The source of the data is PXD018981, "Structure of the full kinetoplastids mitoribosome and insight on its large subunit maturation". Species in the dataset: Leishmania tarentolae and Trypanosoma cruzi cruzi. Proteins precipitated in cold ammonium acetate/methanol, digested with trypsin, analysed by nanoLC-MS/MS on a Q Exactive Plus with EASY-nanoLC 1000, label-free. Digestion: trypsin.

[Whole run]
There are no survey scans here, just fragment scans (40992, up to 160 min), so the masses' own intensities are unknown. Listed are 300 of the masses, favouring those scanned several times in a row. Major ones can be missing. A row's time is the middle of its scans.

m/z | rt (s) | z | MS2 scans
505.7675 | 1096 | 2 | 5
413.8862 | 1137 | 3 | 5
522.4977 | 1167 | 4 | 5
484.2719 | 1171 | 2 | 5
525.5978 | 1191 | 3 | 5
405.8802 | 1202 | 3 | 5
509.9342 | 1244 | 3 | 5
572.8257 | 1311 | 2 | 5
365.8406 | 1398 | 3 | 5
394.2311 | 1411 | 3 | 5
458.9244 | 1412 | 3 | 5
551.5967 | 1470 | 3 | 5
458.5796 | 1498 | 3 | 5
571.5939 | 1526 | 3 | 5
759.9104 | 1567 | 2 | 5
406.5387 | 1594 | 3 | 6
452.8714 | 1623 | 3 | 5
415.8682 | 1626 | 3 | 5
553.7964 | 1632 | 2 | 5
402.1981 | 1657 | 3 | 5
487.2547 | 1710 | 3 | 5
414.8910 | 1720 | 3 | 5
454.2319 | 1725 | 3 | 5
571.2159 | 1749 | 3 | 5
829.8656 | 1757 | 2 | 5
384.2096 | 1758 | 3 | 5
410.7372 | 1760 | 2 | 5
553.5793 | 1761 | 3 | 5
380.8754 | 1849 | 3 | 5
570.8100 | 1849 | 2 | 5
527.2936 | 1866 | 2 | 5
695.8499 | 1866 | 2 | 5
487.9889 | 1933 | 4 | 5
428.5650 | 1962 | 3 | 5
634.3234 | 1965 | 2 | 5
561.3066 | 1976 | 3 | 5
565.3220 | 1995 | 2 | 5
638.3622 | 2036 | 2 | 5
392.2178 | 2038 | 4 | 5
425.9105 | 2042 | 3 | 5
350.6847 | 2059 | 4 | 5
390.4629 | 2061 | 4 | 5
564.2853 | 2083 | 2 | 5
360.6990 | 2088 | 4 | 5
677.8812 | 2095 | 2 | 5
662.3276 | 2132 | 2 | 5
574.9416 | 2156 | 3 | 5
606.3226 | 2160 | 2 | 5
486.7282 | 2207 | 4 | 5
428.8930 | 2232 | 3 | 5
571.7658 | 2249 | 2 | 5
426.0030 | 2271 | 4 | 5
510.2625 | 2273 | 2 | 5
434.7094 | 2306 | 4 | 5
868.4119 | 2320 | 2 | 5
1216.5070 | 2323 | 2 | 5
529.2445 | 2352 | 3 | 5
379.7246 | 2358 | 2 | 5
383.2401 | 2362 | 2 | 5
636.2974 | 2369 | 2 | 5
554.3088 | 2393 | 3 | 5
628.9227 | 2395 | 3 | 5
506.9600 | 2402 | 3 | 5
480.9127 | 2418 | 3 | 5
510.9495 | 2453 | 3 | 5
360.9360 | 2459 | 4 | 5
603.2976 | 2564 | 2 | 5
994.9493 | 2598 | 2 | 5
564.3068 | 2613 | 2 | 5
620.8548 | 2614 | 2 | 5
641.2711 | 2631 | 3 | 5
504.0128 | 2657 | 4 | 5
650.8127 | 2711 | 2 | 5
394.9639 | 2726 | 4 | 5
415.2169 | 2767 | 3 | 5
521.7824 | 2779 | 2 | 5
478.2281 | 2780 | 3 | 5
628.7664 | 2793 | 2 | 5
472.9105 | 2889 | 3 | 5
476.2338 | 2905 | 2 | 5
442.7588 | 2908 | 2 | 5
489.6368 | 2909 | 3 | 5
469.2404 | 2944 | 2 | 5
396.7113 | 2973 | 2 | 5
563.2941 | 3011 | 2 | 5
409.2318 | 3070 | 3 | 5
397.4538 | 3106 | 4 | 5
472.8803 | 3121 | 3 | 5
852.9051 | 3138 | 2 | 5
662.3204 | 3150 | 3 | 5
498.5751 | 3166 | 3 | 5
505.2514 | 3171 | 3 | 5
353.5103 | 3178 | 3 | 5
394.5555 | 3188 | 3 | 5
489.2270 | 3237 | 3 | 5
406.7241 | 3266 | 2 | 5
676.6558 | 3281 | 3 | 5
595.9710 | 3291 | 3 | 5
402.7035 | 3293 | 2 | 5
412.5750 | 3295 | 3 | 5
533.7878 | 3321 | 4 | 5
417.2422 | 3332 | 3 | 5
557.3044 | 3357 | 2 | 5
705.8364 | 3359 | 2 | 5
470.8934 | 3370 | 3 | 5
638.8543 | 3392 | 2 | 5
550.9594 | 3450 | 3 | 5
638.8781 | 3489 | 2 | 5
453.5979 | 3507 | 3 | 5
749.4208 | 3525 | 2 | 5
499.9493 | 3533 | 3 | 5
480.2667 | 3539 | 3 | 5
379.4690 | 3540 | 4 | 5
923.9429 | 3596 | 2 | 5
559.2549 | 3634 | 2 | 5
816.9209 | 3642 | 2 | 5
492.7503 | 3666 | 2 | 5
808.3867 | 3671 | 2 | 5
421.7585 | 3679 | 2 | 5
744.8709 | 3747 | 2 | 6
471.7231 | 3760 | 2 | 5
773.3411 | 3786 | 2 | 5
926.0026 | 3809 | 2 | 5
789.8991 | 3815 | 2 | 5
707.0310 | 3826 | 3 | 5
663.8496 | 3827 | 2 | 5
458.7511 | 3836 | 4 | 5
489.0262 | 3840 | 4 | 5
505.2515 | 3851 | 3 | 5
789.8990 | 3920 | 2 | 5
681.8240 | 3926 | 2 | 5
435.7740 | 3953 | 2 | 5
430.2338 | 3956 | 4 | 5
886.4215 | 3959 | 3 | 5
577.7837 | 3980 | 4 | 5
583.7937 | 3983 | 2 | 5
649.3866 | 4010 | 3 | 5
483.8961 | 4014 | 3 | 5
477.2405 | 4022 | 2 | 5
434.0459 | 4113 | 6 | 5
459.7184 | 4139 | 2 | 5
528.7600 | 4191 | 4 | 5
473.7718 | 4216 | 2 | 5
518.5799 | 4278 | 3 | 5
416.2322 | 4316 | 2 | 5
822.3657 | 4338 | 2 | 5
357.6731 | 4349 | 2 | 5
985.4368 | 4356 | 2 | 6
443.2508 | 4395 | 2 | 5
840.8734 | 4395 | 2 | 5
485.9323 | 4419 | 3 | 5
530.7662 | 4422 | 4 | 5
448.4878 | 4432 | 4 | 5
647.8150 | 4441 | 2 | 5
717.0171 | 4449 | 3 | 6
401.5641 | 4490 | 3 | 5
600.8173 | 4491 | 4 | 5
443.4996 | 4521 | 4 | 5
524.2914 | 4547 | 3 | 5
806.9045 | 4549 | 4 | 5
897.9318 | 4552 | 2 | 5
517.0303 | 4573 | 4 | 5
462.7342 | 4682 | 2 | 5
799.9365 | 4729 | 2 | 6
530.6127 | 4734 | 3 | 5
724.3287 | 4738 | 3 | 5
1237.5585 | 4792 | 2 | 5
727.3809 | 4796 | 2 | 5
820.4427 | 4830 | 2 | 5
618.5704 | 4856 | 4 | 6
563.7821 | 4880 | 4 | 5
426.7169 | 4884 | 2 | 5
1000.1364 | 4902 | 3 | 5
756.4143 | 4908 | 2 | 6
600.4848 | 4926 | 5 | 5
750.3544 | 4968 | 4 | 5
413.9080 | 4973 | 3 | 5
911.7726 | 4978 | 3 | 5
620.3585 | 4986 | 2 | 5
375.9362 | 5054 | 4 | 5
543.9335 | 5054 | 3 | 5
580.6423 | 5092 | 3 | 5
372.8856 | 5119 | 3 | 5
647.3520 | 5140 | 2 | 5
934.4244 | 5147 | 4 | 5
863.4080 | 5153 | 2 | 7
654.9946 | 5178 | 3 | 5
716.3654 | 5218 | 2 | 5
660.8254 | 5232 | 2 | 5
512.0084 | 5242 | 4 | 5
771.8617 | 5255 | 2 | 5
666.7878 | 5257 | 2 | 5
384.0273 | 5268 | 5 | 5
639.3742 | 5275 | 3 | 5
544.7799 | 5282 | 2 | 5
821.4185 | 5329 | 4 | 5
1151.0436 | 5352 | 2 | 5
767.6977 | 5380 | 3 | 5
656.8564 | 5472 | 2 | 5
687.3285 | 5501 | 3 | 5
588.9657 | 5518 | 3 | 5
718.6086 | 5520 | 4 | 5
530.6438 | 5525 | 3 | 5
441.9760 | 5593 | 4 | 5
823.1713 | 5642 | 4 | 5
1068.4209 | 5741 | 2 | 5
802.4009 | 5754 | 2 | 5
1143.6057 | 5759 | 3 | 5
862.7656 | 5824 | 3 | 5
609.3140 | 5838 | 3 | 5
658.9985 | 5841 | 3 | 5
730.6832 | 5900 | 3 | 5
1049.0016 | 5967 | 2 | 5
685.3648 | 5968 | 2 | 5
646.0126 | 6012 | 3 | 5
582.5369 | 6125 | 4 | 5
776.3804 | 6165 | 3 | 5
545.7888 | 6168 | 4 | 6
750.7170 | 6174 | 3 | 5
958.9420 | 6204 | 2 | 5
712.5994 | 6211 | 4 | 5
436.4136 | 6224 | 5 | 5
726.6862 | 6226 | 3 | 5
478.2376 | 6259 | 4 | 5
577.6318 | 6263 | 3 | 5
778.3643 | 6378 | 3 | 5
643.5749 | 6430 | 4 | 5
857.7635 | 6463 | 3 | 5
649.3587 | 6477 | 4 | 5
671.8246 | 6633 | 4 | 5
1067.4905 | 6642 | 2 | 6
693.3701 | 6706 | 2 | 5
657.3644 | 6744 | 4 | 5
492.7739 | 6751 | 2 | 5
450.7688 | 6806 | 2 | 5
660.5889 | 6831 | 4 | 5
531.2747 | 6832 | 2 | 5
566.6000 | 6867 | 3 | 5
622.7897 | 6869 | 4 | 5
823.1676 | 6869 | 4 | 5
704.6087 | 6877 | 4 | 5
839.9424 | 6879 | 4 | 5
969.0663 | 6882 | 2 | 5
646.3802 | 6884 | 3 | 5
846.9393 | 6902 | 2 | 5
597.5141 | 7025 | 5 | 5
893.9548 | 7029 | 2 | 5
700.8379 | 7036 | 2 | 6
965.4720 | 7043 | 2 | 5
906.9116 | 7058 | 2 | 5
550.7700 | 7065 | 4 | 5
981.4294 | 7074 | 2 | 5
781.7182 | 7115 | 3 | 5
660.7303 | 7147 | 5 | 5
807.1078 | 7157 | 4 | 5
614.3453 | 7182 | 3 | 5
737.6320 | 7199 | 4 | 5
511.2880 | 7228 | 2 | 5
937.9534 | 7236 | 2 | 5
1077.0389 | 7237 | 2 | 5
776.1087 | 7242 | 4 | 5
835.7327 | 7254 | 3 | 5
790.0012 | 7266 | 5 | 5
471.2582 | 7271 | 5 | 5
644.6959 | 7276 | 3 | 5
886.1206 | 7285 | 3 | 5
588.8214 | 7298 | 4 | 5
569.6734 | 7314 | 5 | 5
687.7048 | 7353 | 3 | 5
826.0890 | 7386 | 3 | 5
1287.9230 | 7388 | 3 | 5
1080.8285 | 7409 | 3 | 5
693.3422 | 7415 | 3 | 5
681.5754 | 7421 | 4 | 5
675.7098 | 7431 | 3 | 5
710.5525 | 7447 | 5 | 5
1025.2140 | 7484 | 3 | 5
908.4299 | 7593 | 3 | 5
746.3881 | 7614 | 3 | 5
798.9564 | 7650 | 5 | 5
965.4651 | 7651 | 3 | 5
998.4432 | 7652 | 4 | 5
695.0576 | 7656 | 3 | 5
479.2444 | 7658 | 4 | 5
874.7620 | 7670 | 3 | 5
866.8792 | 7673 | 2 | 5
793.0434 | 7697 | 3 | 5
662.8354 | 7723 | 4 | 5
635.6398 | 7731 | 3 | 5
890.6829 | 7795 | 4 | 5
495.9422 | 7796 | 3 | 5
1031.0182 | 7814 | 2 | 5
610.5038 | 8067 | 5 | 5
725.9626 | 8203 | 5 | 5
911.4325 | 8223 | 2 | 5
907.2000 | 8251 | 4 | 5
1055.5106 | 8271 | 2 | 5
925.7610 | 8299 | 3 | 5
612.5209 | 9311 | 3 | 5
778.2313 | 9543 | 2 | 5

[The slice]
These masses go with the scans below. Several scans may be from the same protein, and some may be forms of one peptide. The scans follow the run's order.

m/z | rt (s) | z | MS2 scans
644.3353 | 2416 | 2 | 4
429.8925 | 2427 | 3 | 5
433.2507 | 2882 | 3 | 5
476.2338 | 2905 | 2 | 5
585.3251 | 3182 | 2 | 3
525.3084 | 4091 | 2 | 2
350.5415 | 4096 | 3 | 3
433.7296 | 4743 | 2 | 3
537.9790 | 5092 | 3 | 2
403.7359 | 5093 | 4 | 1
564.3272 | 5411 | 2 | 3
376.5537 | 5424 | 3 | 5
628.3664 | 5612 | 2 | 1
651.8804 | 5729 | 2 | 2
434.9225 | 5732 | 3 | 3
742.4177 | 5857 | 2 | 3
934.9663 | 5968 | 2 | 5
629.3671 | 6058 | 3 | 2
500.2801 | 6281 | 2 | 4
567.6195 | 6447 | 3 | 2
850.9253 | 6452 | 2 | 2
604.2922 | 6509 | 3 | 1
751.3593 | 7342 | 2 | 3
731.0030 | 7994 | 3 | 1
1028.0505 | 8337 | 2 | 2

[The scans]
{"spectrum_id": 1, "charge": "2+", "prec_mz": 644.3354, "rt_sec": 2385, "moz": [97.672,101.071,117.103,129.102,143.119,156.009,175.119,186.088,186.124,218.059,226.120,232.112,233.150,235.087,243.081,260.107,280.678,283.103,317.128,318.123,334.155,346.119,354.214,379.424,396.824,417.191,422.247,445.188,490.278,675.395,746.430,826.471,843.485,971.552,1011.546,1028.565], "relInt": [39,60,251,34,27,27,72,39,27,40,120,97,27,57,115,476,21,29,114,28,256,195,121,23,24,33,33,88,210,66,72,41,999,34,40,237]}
Peak annotations: y1 = 175.119, y4 = 490.278, y6 = 675.395, y7 = 746.430, y8 = 843.485, y8 2+ = 422.247, y9 = 971.552, y10 = 1028.565, b2 = 260.107, b3 = 317.128, b4 = 445.188, y10-NH3 = 1011.546, a2 = 232.112, a4 = 417.191, int GQ = 186.088, int GK = 186.124, int C[+57.0215]G = 218.059, int QP = 226.120, int C[+57.0215]GQ = 346.119, int PAGK = 354.214, Q immonium = 101.071
Proposed peptides:
#1 VC[+57.0215]GQPAGKPFAR (secure)

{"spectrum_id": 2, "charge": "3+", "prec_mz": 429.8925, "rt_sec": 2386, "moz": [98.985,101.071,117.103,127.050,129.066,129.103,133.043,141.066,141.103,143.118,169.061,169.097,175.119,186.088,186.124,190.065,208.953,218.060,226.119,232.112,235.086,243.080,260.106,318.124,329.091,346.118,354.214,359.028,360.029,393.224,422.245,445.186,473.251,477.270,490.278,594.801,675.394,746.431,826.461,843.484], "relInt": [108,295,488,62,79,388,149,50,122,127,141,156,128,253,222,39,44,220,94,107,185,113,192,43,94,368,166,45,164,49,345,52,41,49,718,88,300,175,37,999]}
The same neutral mass as scan 1, at another charge and at about the same time. Shared peaks include that scan's b2, b4, y1, y4, y6, y7, y8 and y8 2+.
Peak annotations: y1 = 175.119, y3 = 393.224, y4 = 490.278, y6 = 675.394, y7 = 746.431, y8 = 843.484, y8 2+ = 422.245, y11 2+ = 594.801, b2 = 260.106, b4 = 445.186, y4-NH3 = 473.251, y8-NH3 = 826.461, a2 = 232.112, int AG = 129.066, int PA-CO = 141.103, int PA = 169.097, int GQ = 186.088, int GK = 186.124, int C[+57.0215]G-CO = 190.065, int C[+57.0215]G = 218.060, int QP = 226.119, int C[+57.0215]GQ = 346.118, int PAGK = 354.214, Q immonium = 101.071, C(cam) immonium = 133.043
Proposed peptides:
#1 VC[+57.0215]GQPAGKPFAR (secure)

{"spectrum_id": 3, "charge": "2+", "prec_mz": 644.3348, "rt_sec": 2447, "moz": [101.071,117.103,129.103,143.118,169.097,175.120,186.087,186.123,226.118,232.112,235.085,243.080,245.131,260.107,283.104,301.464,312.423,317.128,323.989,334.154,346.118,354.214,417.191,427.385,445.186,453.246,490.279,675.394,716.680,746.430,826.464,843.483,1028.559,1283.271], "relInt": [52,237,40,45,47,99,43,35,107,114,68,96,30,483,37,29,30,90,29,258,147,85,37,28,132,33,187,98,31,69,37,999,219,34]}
Same neutral mass as scan 2, at another charge. Recurring here: scan 2's b2, b4, y1, y4, y6, y7 and y8.
Peak annotations: y1 = 175.120, y4 = 490.279, y6 = 675.394, y7 = 746.430, y8 = 843.483, y10 = 1028.559, b2 = 260.107, b3 = 317.128, b4 = 445.186, y8-NH3 = 826.464, a2 = 232.112, a4 = 417.191, int PA = 169.097, int GQ = 186.087, int GK = 186.123, int QP = 226.118, int PF = 245.131, int C[+57.0215]GQ = 346.118, int PAGK = 354.214, Q immonium = 101.071
Proposed peptides:
#1 VC[+57.0215]GQPAGKPFAR (secure)

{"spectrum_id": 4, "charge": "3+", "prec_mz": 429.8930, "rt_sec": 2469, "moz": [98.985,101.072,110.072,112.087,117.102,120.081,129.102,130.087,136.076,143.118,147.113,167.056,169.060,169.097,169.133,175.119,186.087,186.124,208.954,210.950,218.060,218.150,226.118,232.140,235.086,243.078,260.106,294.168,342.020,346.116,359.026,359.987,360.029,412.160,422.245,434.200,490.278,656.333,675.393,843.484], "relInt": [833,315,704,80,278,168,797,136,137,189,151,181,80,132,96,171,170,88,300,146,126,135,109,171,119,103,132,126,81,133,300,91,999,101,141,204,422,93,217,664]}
The same neutral mass as scan 1, at another charge. Recurring here: that scan's b2, y1, y4, y6, y8 and y8 2+.
Peak annotations: y1 = 175.119, y4 = 490.278, y6 = 675.393, y8 = 843.484, y8 2+ = 422.245, b2 = 260.106, Q immonium = 101.072, R-NH3 immonium = 112.087, F immonium = 120.081
Proposed peptides:
#1 VC[+57.0215]GQPAGKPFAR (probable)

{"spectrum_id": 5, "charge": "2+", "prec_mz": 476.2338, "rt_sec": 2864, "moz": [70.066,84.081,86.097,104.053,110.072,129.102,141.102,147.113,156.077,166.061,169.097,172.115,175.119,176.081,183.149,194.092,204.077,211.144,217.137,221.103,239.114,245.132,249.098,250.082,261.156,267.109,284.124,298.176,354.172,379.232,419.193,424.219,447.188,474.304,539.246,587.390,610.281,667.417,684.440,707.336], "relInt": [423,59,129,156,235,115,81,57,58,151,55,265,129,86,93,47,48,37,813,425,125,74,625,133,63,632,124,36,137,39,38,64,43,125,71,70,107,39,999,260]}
Peak annotations: y1 = 147.113, y2 = 261.156, y3 = 424.219, y4 = 539.246, y5 = 610.281, y6 = 707.336, y6 2+ = 354.172, b2 = 245.132, y1-H2O = 129.102, a2 = 217.137, int PAD = 284.124, int PADY = 447.188, P immonium = 70.066, K-NH3 immonium = 84.081, L/I immonium = 86.097, M immonium = 104.053
Proposed peptides:
#1 MIPADYNK (secure)

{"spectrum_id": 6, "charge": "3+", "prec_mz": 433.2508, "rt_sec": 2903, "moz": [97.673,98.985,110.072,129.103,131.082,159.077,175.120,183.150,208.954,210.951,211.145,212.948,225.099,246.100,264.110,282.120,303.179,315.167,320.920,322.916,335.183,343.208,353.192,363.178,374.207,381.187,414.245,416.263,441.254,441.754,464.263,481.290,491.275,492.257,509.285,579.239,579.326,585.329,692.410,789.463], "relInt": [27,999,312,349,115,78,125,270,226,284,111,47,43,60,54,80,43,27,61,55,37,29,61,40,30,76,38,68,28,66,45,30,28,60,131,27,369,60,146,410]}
Peak annotations: y1 = 175.120, y2 = 303.179, y3 = 416.263, y4 = 579.326, y5 = 692.410, y6 = 789.463, y10 2+ = 585.329, b5 = 509.285, b2-NH3 = 211.145, b5-H2O = 491.275, b5-NH3 = 492.257, a5 = 481.290, int GSH-H2O = 264.110, int GSH = 282.120, int PLY = 374.207, int VGSH = 381.187, H immonium = 110.072
Proposed peptides:
#1 KVGSHPLYLQR (secure)

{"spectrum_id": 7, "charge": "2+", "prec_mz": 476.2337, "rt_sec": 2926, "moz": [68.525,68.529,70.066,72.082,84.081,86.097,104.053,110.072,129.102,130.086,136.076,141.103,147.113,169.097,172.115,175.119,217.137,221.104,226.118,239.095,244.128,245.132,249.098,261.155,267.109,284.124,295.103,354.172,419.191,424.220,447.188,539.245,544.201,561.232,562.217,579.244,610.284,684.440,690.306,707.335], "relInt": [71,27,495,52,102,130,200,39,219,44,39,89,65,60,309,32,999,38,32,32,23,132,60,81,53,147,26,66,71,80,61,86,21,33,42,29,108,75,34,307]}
The same precursor as scan 5. Recurring here: scan 5's b2, y1, y2, y3, y4, y5, y6 and y6 2+.
Peak annotations: y1 = 147.113, y2 = 261.155, y3 = 424.220, y4 = 539.245, y5 = 610.284, y6 = 707.335, y6 2+ = 354.172, b2 = 245.132, y1-H2O = 129.102, y1-NH3 = 130.086, y2-NH3 = 244.128, y6-NH3 = 690.306, a2 = 217.137, int PA-CO = 141.103, int PA = 169.097, int PAD = 284.124, int PADY = 447.188, int PADYN = 561.232, P immonium = 70.066, K-NH3 immonium = 84.081, L/I immonium = 86.097, M immonium = 104.053, Y immonium = 136.076
Proposed peptides:
#1 MIPADYNK (secure)

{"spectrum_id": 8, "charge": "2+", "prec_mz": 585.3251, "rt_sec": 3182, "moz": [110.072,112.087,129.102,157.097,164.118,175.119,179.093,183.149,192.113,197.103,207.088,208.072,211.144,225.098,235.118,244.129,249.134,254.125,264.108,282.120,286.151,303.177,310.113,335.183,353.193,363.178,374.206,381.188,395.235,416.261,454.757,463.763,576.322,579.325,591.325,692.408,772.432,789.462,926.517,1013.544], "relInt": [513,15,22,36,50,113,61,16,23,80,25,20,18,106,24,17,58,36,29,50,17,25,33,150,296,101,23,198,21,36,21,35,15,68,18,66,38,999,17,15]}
Compared with scan 6, the neutral mass is about 128.09 Da lighter. The peaks in common include scan 6's y1, y2, y3, y4, y5 and y6. Moved by the same mass: scan 6's b5 to 381.188 (b4 here).
Peak annotations: y1 = 175.119, y2 = 303.177, y3 = 416.261, y4 = 579.325, y5 = 692.408, y6 = 789.462, y6 2+ = 395.235, y7 = 926.517, y7 2+ = 463.763, y8 = 1013.544, b2 = 157.097, b3 = 244.129, b4 = 381.188, b6 = 591.325, y2-NH3 = 286.151, y6-NH3 = 772.432, b4-H2O = 363.178, a2 = 129.102, a4 = 353.193, precursor-H2O 2+ = 576.322, int PL-CO = 183.149, int SH-CO = 197.103, int SH-H2O = 207.088, int PL = 211.144, int SH = 225.098, int HP = 235.118, int GSH-H2O = 264.108, int GSH = 282.120, int PLY = 374.206, H immonium = 110.072, R-NH3 immonium = 112.087
Proposed peptides:
#1 VGSHPLYLQR (secure)

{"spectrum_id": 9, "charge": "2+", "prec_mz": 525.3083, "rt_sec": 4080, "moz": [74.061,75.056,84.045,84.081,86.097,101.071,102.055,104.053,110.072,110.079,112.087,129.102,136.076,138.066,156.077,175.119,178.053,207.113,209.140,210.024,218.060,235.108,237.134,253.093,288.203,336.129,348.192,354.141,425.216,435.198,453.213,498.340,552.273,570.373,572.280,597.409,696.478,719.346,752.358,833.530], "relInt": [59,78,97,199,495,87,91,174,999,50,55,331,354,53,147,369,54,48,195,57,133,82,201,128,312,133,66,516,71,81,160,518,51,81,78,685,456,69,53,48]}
Peak annotations: y1 = 175.119, y2 = 288.203, y4 = 498.340, y5 = 597.409, y6 = 696.478, y7 = 833.530, b3 = 354.141, b4 = 453.213, b5 = 552.273, b3-H2O = 336.129, b4-H2O = 435.198, a1 = 74.061, a4 = 425.216, int HV-CO = 209.140, int HV = 237.134, int DH = 253.093, L/I immonium = 86.097, H immonium = 110.072, R-NH3 immonium = 112.087
Proposed peptides:
#1 TDHVVPLLR (secure)

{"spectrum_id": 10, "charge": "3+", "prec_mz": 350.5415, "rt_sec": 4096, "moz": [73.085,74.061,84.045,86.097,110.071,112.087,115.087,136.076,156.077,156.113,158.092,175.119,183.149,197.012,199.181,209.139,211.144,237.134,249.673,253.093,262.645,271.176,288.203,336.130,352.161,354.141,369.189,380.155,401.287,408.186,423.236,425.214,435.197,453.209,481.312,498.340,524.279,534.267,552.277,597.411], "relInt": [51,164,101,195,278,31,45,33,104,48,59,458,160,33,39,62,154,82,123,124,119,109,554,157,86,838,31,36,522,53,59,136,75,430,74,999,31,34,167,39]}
The same neutral mass as scan 9, at another charge and at about the same time. Recurring here: that scan's b3, b4, b5, y1, y2, y4 and y5.
Peak annotations: y1 = 175.119, y2 = 288.203, y3 = 401.287, y4 = 498.340, y4 2+ = 249.673, y5 = 597.411, b3 = 354.141, b4 = 453.209, b5 = 552.277, y1-NH3 = 158.092, y2-NH3 = 271.176, y4-NH3 = 481.312, b3-H2O = 336.130, b4-H2O = 435.197, b5-H2O = 534.267, a1 = 74.061, a4 = 425.214, a5 = 524.279, int PL-CO = 183.149, int HV-CO = 209.139, int PL = 211.144, int HV = 237.134, int DH = 253.093, int DHV = 352.161, L/I immonium = 86.097, H immonium = 110.071, R-NH3 immonium = 112.087
Proposed peptides:
#1 TDHVVPLLR (secure)

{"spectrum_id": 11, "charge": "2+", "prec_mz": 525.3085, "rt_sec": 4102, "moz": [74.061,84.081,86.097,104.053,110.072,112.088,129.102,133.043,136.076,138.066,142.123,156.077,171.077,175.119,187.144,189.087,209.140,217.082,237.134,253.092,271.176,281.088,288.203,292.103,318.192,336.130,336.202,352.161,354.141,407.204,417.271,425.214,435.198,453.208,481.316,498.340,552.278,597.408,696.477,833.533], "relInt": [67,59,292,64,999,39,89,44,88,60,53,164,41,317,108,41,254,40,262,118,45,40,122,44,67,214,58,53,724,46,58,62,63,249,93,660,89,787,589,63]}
Same neutral mass as scan 10, at another charge and at about the same time. Recurring here: that scan's b3, b4, b5, y1, y2, y4 and y5.
Peak annotations: y1 = 175.119, y2 = 288.203, y4 = 498.340, y5 = 597.408, y6 = 696.477, y7 = 833.533, y7 2+ = 417.271, b2 = 217.082, b3 = 354.141, b4 = 453.208, b5 = 552.278, y2-NH3 = 271.176, y4-NH3 = 481.316, b3-H2O = 336.130, b4-H2O = 435.198, a1 = 74.061, a2 = 189.087, a4 = 425.214, int HV-CO = 209.140, int HV = 237.134, int DH = 253.092, int HVV = 336.202, int DHV = 352.161, L/I immonium = 86.097, H immonium = 110.072, R-NH3 immonium = 112.088
Proposed peptides:
#1 TDHVVPLLR (secure)

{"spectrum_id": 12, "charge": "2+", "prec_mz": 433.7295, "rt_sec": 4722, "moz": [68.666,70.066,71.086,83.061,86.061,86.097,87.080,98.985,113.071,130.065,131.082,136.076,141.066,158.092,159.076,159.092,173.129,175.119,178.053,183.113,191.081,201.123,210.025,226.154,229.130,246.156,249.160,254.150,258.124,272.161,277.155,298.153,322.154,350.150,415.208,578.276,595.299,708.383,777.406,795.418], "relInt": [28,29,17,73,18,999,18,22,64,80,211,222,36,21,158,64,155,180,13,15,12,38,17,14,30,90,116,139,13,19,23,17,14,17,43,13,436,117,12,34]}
Peak annotations: y1 = 175.119, y2 = 246.156, y4 = 595.299, y4 2+ = 298.153, y5 = 708.383, y6 = 795.418, b2 = 159.076, b3 = 272.161, y1-NH3 = 158.092, y2-NH3 = 229.130, y3-NH3 = 415.208, y4-NH3 = 578.276, y6-H2O = 777.406, b2-H2O = 141.066, b3-H2O = 254.150, a2 = 131.082, int SL-CO = 173.129, int SL-H2O = 183.113, int SL = 201.123, int LY-CO = 249.160, int WA = 258.124, int LY = 277.155, int YW-CO = 322.154, int YW = 350.150, L/I immonium = 86.097, Y immonium = 136.076, W immonium = 159.092
Proposed peptides:
#1 ASLYWAR (probable)

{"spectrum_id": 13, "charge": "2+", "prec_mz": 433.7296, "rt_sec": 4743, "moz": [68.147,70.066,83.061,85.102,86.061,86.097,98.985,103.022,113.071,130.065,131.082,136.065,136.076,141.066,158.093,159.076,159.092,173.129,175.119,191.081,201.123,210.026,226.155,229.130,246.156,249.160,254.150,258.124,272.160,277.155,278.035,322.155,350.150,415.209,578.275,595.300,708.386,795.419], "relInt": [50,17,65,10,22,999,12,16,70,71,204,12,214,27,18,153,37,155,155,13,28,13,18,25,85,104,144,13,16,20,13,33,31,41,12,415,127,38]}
The same precursor as scan 12 and at about the same time. Shared peaks include scan 12's b2, b3, y1, y2, y4, y5 and y6.
Peak annotations: y1 = 175.119, y2 = 246.156, y4 = 595.300, y5 = 708.386, y6 = 795.419, b2 = 159.076, b3 = 272.160, y1-NH3 = 158.093, y2-NH3 = 229.130, y3-NH3 = 415.209, y4-NH3 = 578.275, b2-H2O = 141.066, b3-H2O = 254.150, a2 = 131.082, int SL-CO = 173.129, int SL = 201.123, int LY-CO = 249.160, int WA = 258.124, int LY = 277.155, int YW-CO = 322.155, int YW = 350.150, L/I immonium = 86.097, Y immonium = 136.076, W immonium = 159.092
Proposed peptides:
#1 ASLYWAR (secure)

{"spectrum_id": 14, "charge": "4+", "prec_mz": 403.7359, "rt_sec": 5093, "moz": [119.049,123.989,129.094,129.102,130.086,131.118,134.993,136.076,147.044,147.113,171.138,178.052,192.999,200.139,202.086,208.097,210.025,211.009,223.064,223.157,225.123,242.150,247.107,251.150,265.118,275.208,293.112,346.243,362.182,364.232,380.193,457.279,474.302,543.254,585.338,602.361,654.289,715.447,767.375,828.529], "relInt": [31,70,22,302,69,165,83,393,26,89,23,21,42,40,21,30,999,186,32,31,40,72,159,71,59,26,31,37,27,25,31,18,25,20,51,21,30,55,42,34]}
Peak annotations: y1 = 147.113, y2 = 275.208, y3 = 346.243, y4 = 474.302, y5 = 602.361, y6 = 715.447, y7 = 828.529, b2 = 242.150, y1-H2O = 129.102, y1-NH3 = 130.086, y4-NH3 = 457.279, y5-NH3 = 585.338, b2-NH3 = 225.123, b6-NH3 = 767.375, int ELH-H2O = 362.182, int LHL = 364.232, int ELH = 380.193, int YELH = 543.254, Y immonium = 136.076
Proposed peptides:
#1 LQYELHLLQQAKK (secure)

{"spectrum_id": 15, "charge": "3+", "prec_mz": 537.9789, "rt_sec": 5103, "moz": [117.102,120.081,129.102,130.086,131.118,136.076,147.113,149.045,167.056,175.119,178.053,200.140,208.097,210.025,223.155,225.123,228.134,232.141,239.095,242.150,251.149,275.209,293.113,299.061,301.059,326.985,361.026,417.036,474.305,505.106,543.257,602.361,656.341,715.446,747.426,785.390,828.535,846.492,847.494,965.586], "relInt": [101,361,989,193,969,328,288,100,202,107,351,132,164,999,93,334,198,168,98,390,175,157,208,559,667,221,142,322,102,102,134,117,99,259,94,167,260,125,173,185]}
Same neutral mass as scan 14, in a different charge state and at about the same time. Recurring here: that scan's b2, y1, y2, y4, y5, y6 and y7.
Peak annotations: y1 = 147.113, y2 = 275.209, y4 = 474.305, y5 = 602.361, y6 = 715.446, y7 = 828.535, y8 = 965.586, b2 = 242.150, y1-H2O = 129.102, y1-NH3 = 130.086, b2-NH3 = 225.123, int YELH = 543.257, Y immonium = 136.076
Proposed peptides:
#1 LQYELHLLQQAKK (secure)

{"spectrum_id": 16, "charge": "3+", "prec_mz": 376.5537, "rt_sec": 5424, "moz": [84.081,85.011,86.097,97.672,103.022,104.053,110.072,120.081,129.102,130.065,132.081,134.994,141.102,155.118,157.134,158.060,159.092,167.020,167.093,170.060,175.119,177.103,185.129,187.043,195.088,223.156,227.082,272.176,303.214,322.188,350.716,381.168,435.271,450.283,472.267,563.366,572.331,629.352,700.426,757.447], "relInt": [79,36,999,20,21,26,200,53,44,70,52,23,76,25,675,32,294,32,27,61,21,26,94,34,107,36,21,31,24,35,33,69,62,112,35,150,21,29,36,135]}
Peak annotations: y2 = 303.214, y3 = 450.283, y4 = 563.366, y5 = 700.426, y5 2+ = 350.716, y6 = 757.447, y7 2+ = 472.267, b2 = 185.129, y1-H2O = 129.102, a2 = 157.134, int GH-CO = 167.093, int GH = 195.088, int WGH = 381.168, K-NH3 immonium = 84.081, L/I immonium = 86.097, H immonium = 110.072, F immonium = 120.081, W immonium = 159.092
Proposed peptides:
#1 ALWGHIFRK (secure)

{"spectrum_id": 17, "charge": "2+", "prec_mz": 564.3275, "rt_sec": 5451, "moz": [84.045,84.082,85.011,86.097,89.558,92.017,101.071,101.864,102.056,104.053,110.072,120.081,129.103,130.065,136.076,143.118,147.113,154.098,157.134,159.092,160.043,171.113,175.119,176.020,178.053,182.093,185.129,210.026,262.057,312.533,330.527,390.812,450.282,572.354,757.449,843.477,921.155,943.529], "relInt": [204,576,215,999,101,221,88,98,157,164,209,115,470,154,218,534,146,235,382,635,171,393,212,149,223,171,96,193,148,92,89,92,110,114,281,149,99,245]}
The same neutral mass as scan 16, at another charge and at about the same time. Recurring here: scan 16's b2, y3 and y6.
Peak annotations: y1 = 147.113, y3 = 450.282, y6 = 757.449, y7 = 943.529, b2 = 185.129, y1-H2O = 129.103, a2 = 157.134, K-NH3 immonium = 84.082, L/I immonium = 86.097, H immonium = 110.072, F immonium = 120.081, W immonium = 159.092
Proposed peptides:
#1 ALWGHIFRK (probable)

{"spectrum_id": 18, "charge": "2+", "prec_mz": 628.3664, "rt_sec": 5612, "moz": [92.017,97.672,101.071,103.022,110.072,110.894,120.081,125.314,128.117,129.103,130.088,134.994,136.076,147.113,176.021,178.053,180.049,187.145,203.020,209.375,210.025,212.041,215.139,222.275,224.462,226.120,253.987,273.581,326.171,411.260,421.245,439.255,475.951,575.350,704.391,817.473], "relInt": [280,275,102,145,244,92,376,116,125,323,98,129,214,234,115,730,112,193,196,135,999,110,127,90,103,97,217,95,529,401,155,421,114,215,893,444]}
Peak annotations: y1 = 147.113, y6 = 575.350, y7 = 704.391, y8 = 817.473, b3 = 326.171, b4 = 439.255, y1-H2O = 129.103, y1-NH3 = 130.088, b4-H2O = 421.245, a4 = 411.260, Q immonium = 101.071
Proposed peptides:
#1 [-17.0265]-QLTLIETGKAAK (probable)

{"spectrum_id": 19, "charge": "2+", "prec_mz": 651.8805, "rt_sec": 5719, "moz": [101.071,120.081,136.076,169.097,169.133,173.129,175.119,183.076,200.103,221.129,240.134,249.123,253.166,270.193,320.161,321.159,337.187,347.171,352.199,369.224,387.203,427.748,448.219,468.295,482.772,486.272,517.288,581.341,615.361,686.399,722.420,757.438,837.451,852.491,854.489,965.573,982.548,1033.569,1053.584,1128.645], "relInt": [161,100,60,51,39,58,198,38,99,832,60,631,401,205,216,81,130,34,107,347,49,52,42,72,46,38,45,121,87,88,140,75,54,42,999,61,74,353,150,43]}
Peak annotations: y1 = 175.119, y6 = 722.420, y7 = 837.451, y9 = 1033.569, y9 2+ = 517.288, b2 = 270.193, b5 = 581.341, b8 = 852.491, b9 = 965.573, b10 = 1128.645, y2-NH3 = 321.159, b2-NH3 = 253.166, Y immonium = 136.076
Proposed peptides:
#1 LRPVDVTALYR (secure)
Probably co-isolated: TFAQPAAFVPPR, charge 2, m/z 651.35; its peaks: b2 = 249.123, b3 = 320.161, y3 = 369.224, b4 = 448.219, y4 = 468.295, y5 = 615.361, y6 = 686.399, y7 = 757.438, y8 = 854.489, y9 = 982.548, y10 = 1053.584

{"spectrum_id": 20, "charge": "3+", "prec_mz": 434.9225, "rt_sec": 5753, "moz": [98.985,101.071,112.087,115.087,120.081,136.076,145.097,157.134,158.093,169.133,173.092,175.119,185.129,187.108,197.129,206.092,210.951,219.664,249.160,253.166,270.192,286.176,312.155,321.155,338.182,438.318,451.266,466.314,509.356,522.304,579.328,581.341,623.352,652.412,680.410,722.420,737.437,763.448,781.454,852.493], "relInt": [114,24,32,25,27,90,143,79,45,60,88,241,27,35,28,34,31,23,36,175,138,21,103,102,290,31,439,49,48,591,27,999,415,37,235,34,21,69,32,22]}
The same neutral mass as scan 19, at another charge. Recurring here: that scan's b2, b5, b8, y1 and y6.
Peak annotations: y1 = 175.119, y2 = 338.182, y3 = 451.266, y4 = 522.304, y5 = 623.352, y6 = 722.420, b2 = 270.192, b4 = 466.314, b5 = 581.341, b6 = 680.410, b7 = 781.454, b8 = 852.493, y1-NH3 = 158.093, y2-NH3 = 321.155, b2-NH3 = 253.166, b7-H2O = 763.448, a4 = 438.318, a6 = 652.412, int TA-CO = 145.097, int AL-CO = 157.134, int PV-CO = 169.133, int TA = 173.092, int AL = 185.129, int PV = 197.129, int TAL = 286.176, int PVD = 312.155, R-NH3 immonium = 112.087, Y immonium = 136.076
Proposed peptides:
#1 LRPVDVTALYR (secure)

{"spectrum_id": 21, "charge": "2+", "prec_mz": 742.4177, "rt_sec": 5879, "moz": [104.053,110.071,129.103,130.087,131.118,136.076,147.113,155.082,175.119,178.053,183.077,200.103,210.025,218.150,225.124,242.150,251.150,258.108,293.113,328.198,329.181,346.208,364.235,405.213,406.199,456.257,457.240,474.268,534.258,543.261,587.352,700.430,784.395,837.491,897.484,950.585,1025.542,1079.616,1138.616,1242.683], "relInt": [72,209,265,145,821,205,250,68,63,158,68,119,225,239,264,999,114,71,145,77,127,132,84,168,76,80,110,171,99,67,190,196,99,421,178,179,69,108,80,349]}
Compared with scan 14, the neutral mass is about 128.09 Da lighter. Shared peaks include scan 14's b2 and y1. Moved by the same mass: that scan's y3 to 218.150 (y2 here), y4 to 346.208 (y3 here), y5 to 474.268 (y4 here), y6 to 587.352 (y5 here), y7 to 700.430 (y6 here).
Peak annotations: y1 = 147.113, y2 = 218.150, y3 = 346.208, y4 = 474.268, y5 = 587.352, y6 = 700.430, y7 = 837.491, y8 = 950.585, y9 = 1079.616, y10 = 1242.683, b2 = 242.150, b3 = 405.213, b4 = 534.258, b6 = 784.395, b7 = 897.484, b9 = 1138.616, y1-H2O = 129.103, y1-NH3 = 130.087, y3-H2O = 328.198, y3-NH3 = 329.181, y4-H2O = 456.257, y4-NH3 = 457.240, b2-NH3 = 225.124, int QA = 200.103, int LH = 251.150, int YE = 293.113, int LHL = 364.235, int YEL = 406.199, H immonium = 110.071, Y immonium = 136.076
Proposed peptides:
#1 LQYELHLLQQAK (secure)

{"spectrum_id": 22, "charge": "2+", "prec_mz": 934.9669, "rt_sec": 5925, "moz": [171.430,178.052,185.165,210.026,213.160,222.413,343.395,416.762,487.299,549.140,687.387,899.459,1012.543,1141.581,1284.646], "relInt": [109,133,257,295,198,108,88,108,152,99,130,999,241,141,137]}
Peak annotations: y4 = 487.299, y8 = 899.459, y9 = 1012.543, y10 = 1141.581, b2 = 213.160, a2 = 185.165
Proposed peptides:
#1 IVEEDAAEIPDAEIQAR (probable)

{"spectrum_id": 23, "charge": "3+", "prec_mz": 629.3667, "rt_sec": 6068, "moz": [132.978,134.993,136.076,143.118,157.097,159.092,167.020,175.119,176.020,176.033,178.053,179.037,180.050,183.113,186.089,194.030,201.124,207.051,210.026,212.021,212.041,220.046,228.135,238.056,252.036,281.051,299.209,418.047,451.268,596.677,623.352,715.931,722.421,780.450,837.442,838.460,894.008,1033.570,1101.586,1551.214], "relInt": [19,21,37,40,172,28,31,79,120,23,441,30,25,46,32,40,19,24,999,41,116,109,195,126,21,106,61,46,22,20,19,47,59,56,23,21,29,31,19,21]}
Against scan 19, the neutral mass is about 583.33 Da heavier. Recurring here: that scan's y1, y6, y7 and y9.
Peak annotations: y1 = 175.119, y3 = 451.268, y5 = 623.352, y6 = 722.421, y7 = 837.442, y9 = 1033.570, y12 2+ = 715.931, y13 2+ = 780.450, y16 2+ = 894.008, b2 = 157.097, b3 = 228.135, Y immonium = 136.076
Proposed peptides:
#1 VGAVEKLRPVDVTALYR (secure)

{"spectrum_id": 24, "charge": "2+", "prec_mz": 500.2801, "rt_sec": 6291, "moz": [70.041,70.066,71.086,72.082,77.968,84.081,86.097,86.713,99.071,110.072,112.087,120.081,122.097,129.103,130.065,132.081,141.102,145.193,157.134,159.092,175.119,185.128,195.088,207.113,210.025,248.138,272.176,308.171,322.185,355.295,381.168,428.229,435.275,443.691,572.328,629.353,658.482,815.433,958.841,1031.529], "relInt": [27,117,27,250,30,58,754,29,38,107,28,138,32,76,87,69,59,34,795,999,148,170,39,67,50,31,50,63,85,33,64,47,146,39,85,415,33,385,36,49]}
Compared with scan 16, this peptide measures about 128.09 Da lighter. The peaks in common include scan 16's b2. Shifted by that mass: scan 16's y2 to 175.119 (y1 here), y3 to 322.185 (y2 here), y4 to 435.275 (y3 here), y5 to 572.328 (y4 here), y6 to 629.353 (y5 here).
Peak annotations: y1 = 175.119, y2 = 322.185, y3 = 435.275, y4 = 572.328, y5 = 629.353, y6 = 815.433, b2 = 185.128, b4 = 428.229, a2 = 157.134, int GH = 195.088, int GHI = 308.171, int WGH = 381.168, L/I immonium = 86.097, H immonium = 110.072, R-NH3 immonium = 112.087, F immonium = 120.081, W immonium = 159.092
Proposed peptides:
#1 ALWGHIFR (secure)

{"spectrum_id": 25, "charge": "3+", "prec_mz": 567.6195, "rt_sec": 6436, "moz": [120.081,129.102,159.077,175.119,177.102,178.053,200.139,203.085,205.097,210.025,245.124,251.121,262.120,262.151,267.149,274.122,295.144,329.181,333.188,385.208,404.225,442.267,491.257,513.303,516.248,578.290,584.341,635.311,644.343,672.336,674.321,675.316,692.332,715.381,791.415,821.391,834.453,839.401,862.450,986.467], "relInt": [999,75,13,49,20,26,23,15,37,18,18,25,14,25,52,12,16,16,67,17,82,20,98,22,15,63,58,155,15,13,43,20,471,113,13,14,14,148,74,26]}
Peak annotations: y1 = 175.119, y2 = 262.151, y3 = 333.188, y4 = 404.225, y5 = 491.257, y6 = 578.290, y7 = 635.311, y8 = 692.332, y9 = 839.401, y10 = 986.467, b2 = 200.139, b3 = 329.181, b4 = 442.267, b5 = 513.303, b6 = 584.341, b7 = 715.381, b8 = 862.450, y2-NH3 = 245.124, y8-H2O = 674.321, y9-H2O = 821.391, a8 = 834.453, int SA = 159.077, int FG-CO = 177.102, int AM = 203.085, int FG = 205.097, int FGG = 262.120, int FF-CO = 267.149, int AAM = 274.122, int FF = 295.144, int ELAA = 385.208, F immonium = 120.081
Proposed peptides:
#1 AKELAAMFFGGSSAASR (secure)

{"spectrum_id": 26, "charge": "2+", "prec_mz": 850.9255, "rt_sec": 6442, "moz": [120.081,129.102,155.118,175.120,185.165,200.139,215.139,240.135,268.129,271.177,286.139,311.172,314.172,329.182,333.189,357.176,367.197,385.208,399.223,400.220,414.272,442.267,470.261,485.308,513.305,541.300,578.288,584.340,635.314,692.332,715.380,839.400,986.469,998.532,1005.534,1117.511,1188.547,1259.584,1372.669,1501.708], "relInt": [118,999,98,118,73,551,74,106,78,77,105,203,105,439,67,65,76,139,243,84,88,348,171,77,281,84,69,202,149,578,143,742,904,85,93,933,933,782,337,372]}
Same neutral mass as scan 25, in a different charge state and at about the same time. The peaks in common include that scan's b7, y1, y3, y6, y7, y8, y9 and y10.
Peak annotations: y1 = 175.120, y3 = 333.189, y6 = 578.288, y7 = 635.314, y8 = 692.332, y9 = 839.400, y10 = 986.469, y11 = 1117.511, y12 = 1188.547, y13 = 1259.584, y14 = 1372.669, y15 = 1501.708, b2 = 200.139, b3 = 329.182, b4 = 442.267, b5 = 513.305, b6 = 584.340, b7 = 715.380, b3-H2O = 311.172, a4 = 414.272, a5 = 485.308, int ELA = 314.172, int ELAA = 385.208, F immonium = 120.081
Proposed peptides:
#1 AKELAAMFFGGSSAASR (secure)

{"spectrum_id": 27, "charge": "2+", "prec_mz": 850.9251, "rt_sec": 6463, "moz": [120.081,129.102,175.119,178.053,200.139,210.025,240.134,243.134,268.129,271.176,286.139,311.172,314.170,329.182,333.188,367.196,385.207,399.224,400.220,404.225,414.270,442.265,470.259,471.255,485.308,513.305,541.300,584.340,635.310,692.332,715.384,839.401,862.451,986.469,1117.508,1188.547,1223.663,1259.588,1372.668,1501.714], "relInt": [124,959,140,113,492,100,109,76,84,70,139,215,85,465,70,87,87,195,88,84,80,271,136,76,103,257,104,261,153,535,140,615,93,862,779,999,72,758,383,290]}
Same precursor as scan 26 and at about the same time. Shared peaks include scan 26's y8, y9, y10, y11, y12, y13, y14 and y15.
Peak annotations: y1 = 175.119, y3 = 333.188, y4 = 404.225, y7 = 635.310, y8 = 692.332, y9 = 839.401, y10 = 986.469, y11 = 1117.508, y12 = 1188.547, y13 = 1259.588, y14 = 1372.668, y15 = 1501.714, b2 = 200.139, b3 = 329.182, b4 = 442.265, b5 = 513.305, b6 = 584.340, b7 = 715.384, b8 = 862.451, b3-H2O = 311.172, a4 = 414.270, a5 = 485.308, int EL = 243.134, int ELA = 314.170, int ELAA = 385.207, F immonium = 120.081
Proposed peptides:
#1 AKELAAMFFGGSSAASR (secure)

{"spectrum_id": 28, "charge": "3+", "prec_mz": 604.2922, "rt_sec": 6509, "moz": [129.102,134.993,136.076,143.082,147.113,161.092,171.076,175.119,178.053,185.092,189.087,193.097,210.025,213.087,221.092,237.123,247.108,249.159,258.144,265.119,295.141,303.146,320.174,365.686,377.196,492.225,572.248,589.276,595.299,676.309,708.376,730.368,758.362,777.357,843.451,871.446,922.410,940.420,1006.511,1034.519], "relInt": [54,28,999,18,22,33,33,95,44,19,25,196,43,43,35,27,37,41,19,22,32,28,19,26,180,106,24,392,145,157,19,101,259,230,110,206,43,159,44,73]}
Peak annotations: y1 = 175.119, y3 = 377.196, y4 = 492.225, y5 = 589.276, y5 2+ = 295.141, y6 = 676.309, y7 = 777.357, y8 = 940.420, b2 = 320.174, b4 = 595.299, b5 = 758.362, b6 = 871.446, b7 = 1034.519, y5-NH3 = 572.248, y8-H2O = 922.410, b2-NH3 = 303.146, a5 = 730.368, a6 = 843.451, a7 = 1006.511, int TS-CO = 161.092, int TS-H2O = 171.076, int SP = 185.092, int TS = 189.087, int PD = 213.087, int YT-CO = 237.123, int YT-H2O = 247.108, int YT = 265.119, Y immonium = 136.076
Proposed peptides:
#1 YRFQYLYTSPDMAR (secure)

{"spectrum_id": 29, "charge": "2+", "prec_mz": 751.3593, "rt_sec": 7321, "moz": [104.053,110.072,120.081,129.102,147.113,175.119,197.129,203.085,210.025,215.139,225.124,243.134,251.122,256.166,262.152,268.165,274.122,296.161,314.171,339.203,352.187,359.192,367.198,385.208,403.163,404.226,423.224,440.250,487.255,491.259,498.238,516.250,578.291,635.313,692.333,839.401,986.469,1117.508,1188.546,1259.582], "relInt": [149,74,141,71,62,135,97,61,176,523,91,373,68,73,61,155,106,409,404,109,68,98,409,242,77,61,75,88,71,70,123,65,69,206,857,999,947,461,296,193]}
Compared with scan 27, this peptide measures about 199.13 Da lighter. The peaks in common include that scan's y4, y7, y8, y9, y10, y11, y12 and y13. Shifted by that mass: that scan's b4 to 243.134 (b2 here), b5 to 314.171 (b3 here), b6 to 385.208 (b4 here), b7 to 516.250 (b5 here).
Peak annotations: y1 = 175.119, y2 = 262.152, y4 = 404.226, y5 = 491.259, y6 = 578.291, y7 = 635.313, y8 = 692.333, y9 = 839.401, y10 = 986.469, y11 = 1117.508, y12 = 1188.546, y13 = 1259.582, b2 = 243.134, b3 = 314.171, b4 = 385.208, b5 = 516.250, b2-H2O = 225.124, b3-H2O = 296.161, b4-H2O = 367.198, b5-H2O = 498.238, a2 = 215.139, int AM = 203.085, int LAA = 256.166, int AAM = 274.122, M immonium = 104.053, F immonium = 120.081
Proposed peptides:
#1 ELAAMFFGGSSAASR (secure)

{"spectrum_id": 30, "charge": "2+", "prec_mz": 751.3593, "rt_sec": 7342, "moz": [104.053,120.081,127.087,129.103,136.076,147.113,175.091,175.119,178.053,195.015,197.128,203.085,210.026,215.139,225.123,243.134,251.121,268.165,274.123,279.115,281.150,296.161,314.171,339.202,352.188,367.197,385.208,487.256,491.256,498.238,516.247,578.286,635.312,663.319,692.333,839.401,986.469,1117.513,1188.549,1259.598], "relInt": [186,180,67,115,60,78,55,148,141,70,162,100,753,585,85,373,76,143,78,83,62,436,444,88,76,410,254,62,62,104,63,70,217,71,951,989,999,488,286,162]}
The same precursor as scan 29 and at about the same time. Shared peaks include scan 29's y5, y6, y7, y8, y9, y10, y11 and y12.
Peak annotations: y1 = 175.119, y5 = 491.256, y6 = 578.286, y7 = 635.312, y8 = 692.333, y9 = 839.401, y10 = 986.469, y11 = 1117.513, y12 = 1188.549, b2 = 243.134, b3 = 314.171, b4 = 385.208, b5 = 516.247, b6 = 663.319, b2-H2O = 225.123, b3-H2O = 296.161, b4-H2O = 367.197, b5-H2O = 498.238, a2 = 215.139, int AM-CO = 175.091, int AM = 203.085, int MF-CO = 251.121, int AAM = 274.123, int MF = 279.115, M immonium = 104.053, F immonium = 120.081
Proposed peptides:
#1 ELAAMFFGGSSAASR (secure)

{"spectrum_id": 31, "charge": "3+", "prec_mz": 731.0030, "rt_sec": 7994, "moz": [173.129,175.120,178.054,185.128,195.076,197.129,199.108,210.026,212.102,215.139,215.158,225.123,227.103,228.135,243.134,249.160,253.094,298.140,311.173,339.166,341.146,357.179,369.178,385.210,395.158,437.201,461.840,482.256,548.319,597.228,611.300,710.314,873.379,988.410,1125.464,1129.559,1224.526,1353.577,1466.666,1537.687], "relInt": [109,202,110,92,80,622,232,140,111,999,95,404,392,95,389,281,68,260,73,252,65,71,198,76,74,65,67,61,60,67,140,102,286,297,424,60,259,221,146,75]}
Peak annotations: y1 = 175.120, y3 = 437.201, y4 = 597.228, y5 = 710.314, y6 = 873.379, y7 = 988.410, y8 = 1125.464, y9 = 1224.526, y10 = 1353.577, y11 = 1466.666, y12 = 1537.687, b2 = 243.134, b3 = 357.179, b2-H2O = 225.123, b3-H2O = 339.166, a2 = 215.139, int AL = 185.128, int PE-CO = 199.108, int NP = 212.102, int PE = 227.103, int LN = 228.135, int HD = 253.094, int PEA = 298.140, int NPE = 341.146, int PEAA = 369.178, int EAAL = 385.210
Proposed peptides:
#1 ELNPEAALEVHDYLC[+57.0215]MMR (secure)

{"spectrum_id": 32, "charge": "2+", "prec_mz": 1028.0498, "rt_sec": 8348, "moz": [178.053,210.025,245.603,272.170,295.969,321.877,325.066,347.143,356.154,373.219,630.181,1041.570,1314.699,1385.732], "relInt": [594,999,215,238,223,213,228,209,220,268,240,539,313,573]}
Peak annotations: y2 = 272.170, y3 = 373.219, y10 = 1041.570, y12 = 1314.699, y13 = 1385.732
Proposed peptides:
#1 VADSALLAC[+57.0215]LAEVNAAITPR (probable)

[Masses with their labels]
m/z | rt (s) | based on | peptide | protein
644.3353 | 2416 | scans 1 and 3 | VC[+57.0215]GQPAGKPFAR | Uncharacterized protein (A0A640KMF6)
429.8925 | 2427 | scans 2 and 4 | VC[+57.0215]GQPAGKPFAR | Uncharacterized protein (A0A640KMF6)
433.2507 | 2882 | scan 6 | KVGSHPLYLQR | Uncharacterized protein (A0A640KMF6)
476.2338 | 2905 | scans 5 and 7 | MIPADYNK | Uncharacterized protein (A0A640KMF6)
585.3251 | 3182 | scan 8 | VGSHPLYLQR | Uncharacterized protein (A0A640KMF6)
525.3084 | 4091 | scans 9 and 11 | TDHVVPLLR | Uncharacterized protein (A0A640KMF6)
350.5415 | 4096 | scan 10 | TDHVVPLLR | Uncharacterized protein (A0A640KMF6)
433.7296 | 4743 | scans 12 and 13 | ASLYWAR | Uncharacterized protein (A0A640KMF6)
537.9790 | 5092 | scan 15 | LQYELHLLQQAKK | Uncharacterized protein (A0A640KMF6)
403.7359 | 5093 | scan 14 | LQYELHLLQQAKK | Uncharacterized protein (A0A640KMF6)
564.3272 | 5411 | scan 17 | ALWGHIFRK | Uncharacterized protein (A0A640KMF6)
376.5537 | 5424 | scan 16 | ALWGHIFRK | Uncharacterized protein (A0A640KMF6)
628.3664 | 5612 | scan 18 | [-17.0265]-QLTLIETGKAAK | Uncharacterized protein (A0A640KMF6)
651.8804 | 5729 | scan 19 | LRPVDVTALYR | Uncharacterized protein (A0A640KMF6)
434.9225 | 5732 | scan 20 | LRPVDVTALYR | Uncharacterized protein (A0A640KMF6)
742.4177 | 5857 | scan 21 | LQYELHLLQQAK | Uncharacterized protein (A0A640KMF6)
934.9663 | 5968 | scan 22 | IVEEDAAEIPDAEIQAR | Uncharacterized protein (A0A640KMF6)
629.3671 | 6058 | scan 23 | VGAVEKLRPVDVTALYR | Uncharacterized protein (A0A640KMF6)
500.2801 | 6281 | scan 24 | ALWGHIFR | Uncharacterized protein (A0A640KMF6)
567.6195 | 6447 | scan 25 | AKELAAMFFGGSSAASR | Uncharacterized protein (A0A640KMF6)
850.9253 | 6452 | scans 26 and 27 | AKELAAMFFGGSSAASR | Uncharacterized protein (A0A640KMF6)
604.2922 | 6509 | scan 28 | YRFQYLYTSPDMAR | Uncharacterized protein (A0A640KMF6)
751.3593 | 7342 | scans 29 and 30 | ELAAMFFGGSSAASR | Uncharacterized protein (A0A640KMF6)
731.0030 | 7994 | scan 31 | ELNPEAALEVHDYLC[+57.0215]MMR | Uncharacterized protein (A0A640KMF6)
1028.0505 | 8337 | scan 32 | VADSALLAC[+57.0215]LAEVNAAITPR | Uncharacterized protein (A0A640KMF6)

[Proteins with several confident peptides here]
- Scans 1, 2, 3, 4, 5, 6, 7, 8, 9, 10, 11, 12, 13, 14, 15, 16, 17, 18, 19, 20, 21, 22, 23, 24, 25, 26, 27, 28, 29, 30, 31 and 32: 19 peptides of Uncharacterized protein (LtaPh_3028900, A0A640KMF6). These scans cover residues 90-134, 143-177, 189-205, 222-246, 252-289, 322-335 and 340-348 of its 457 residues.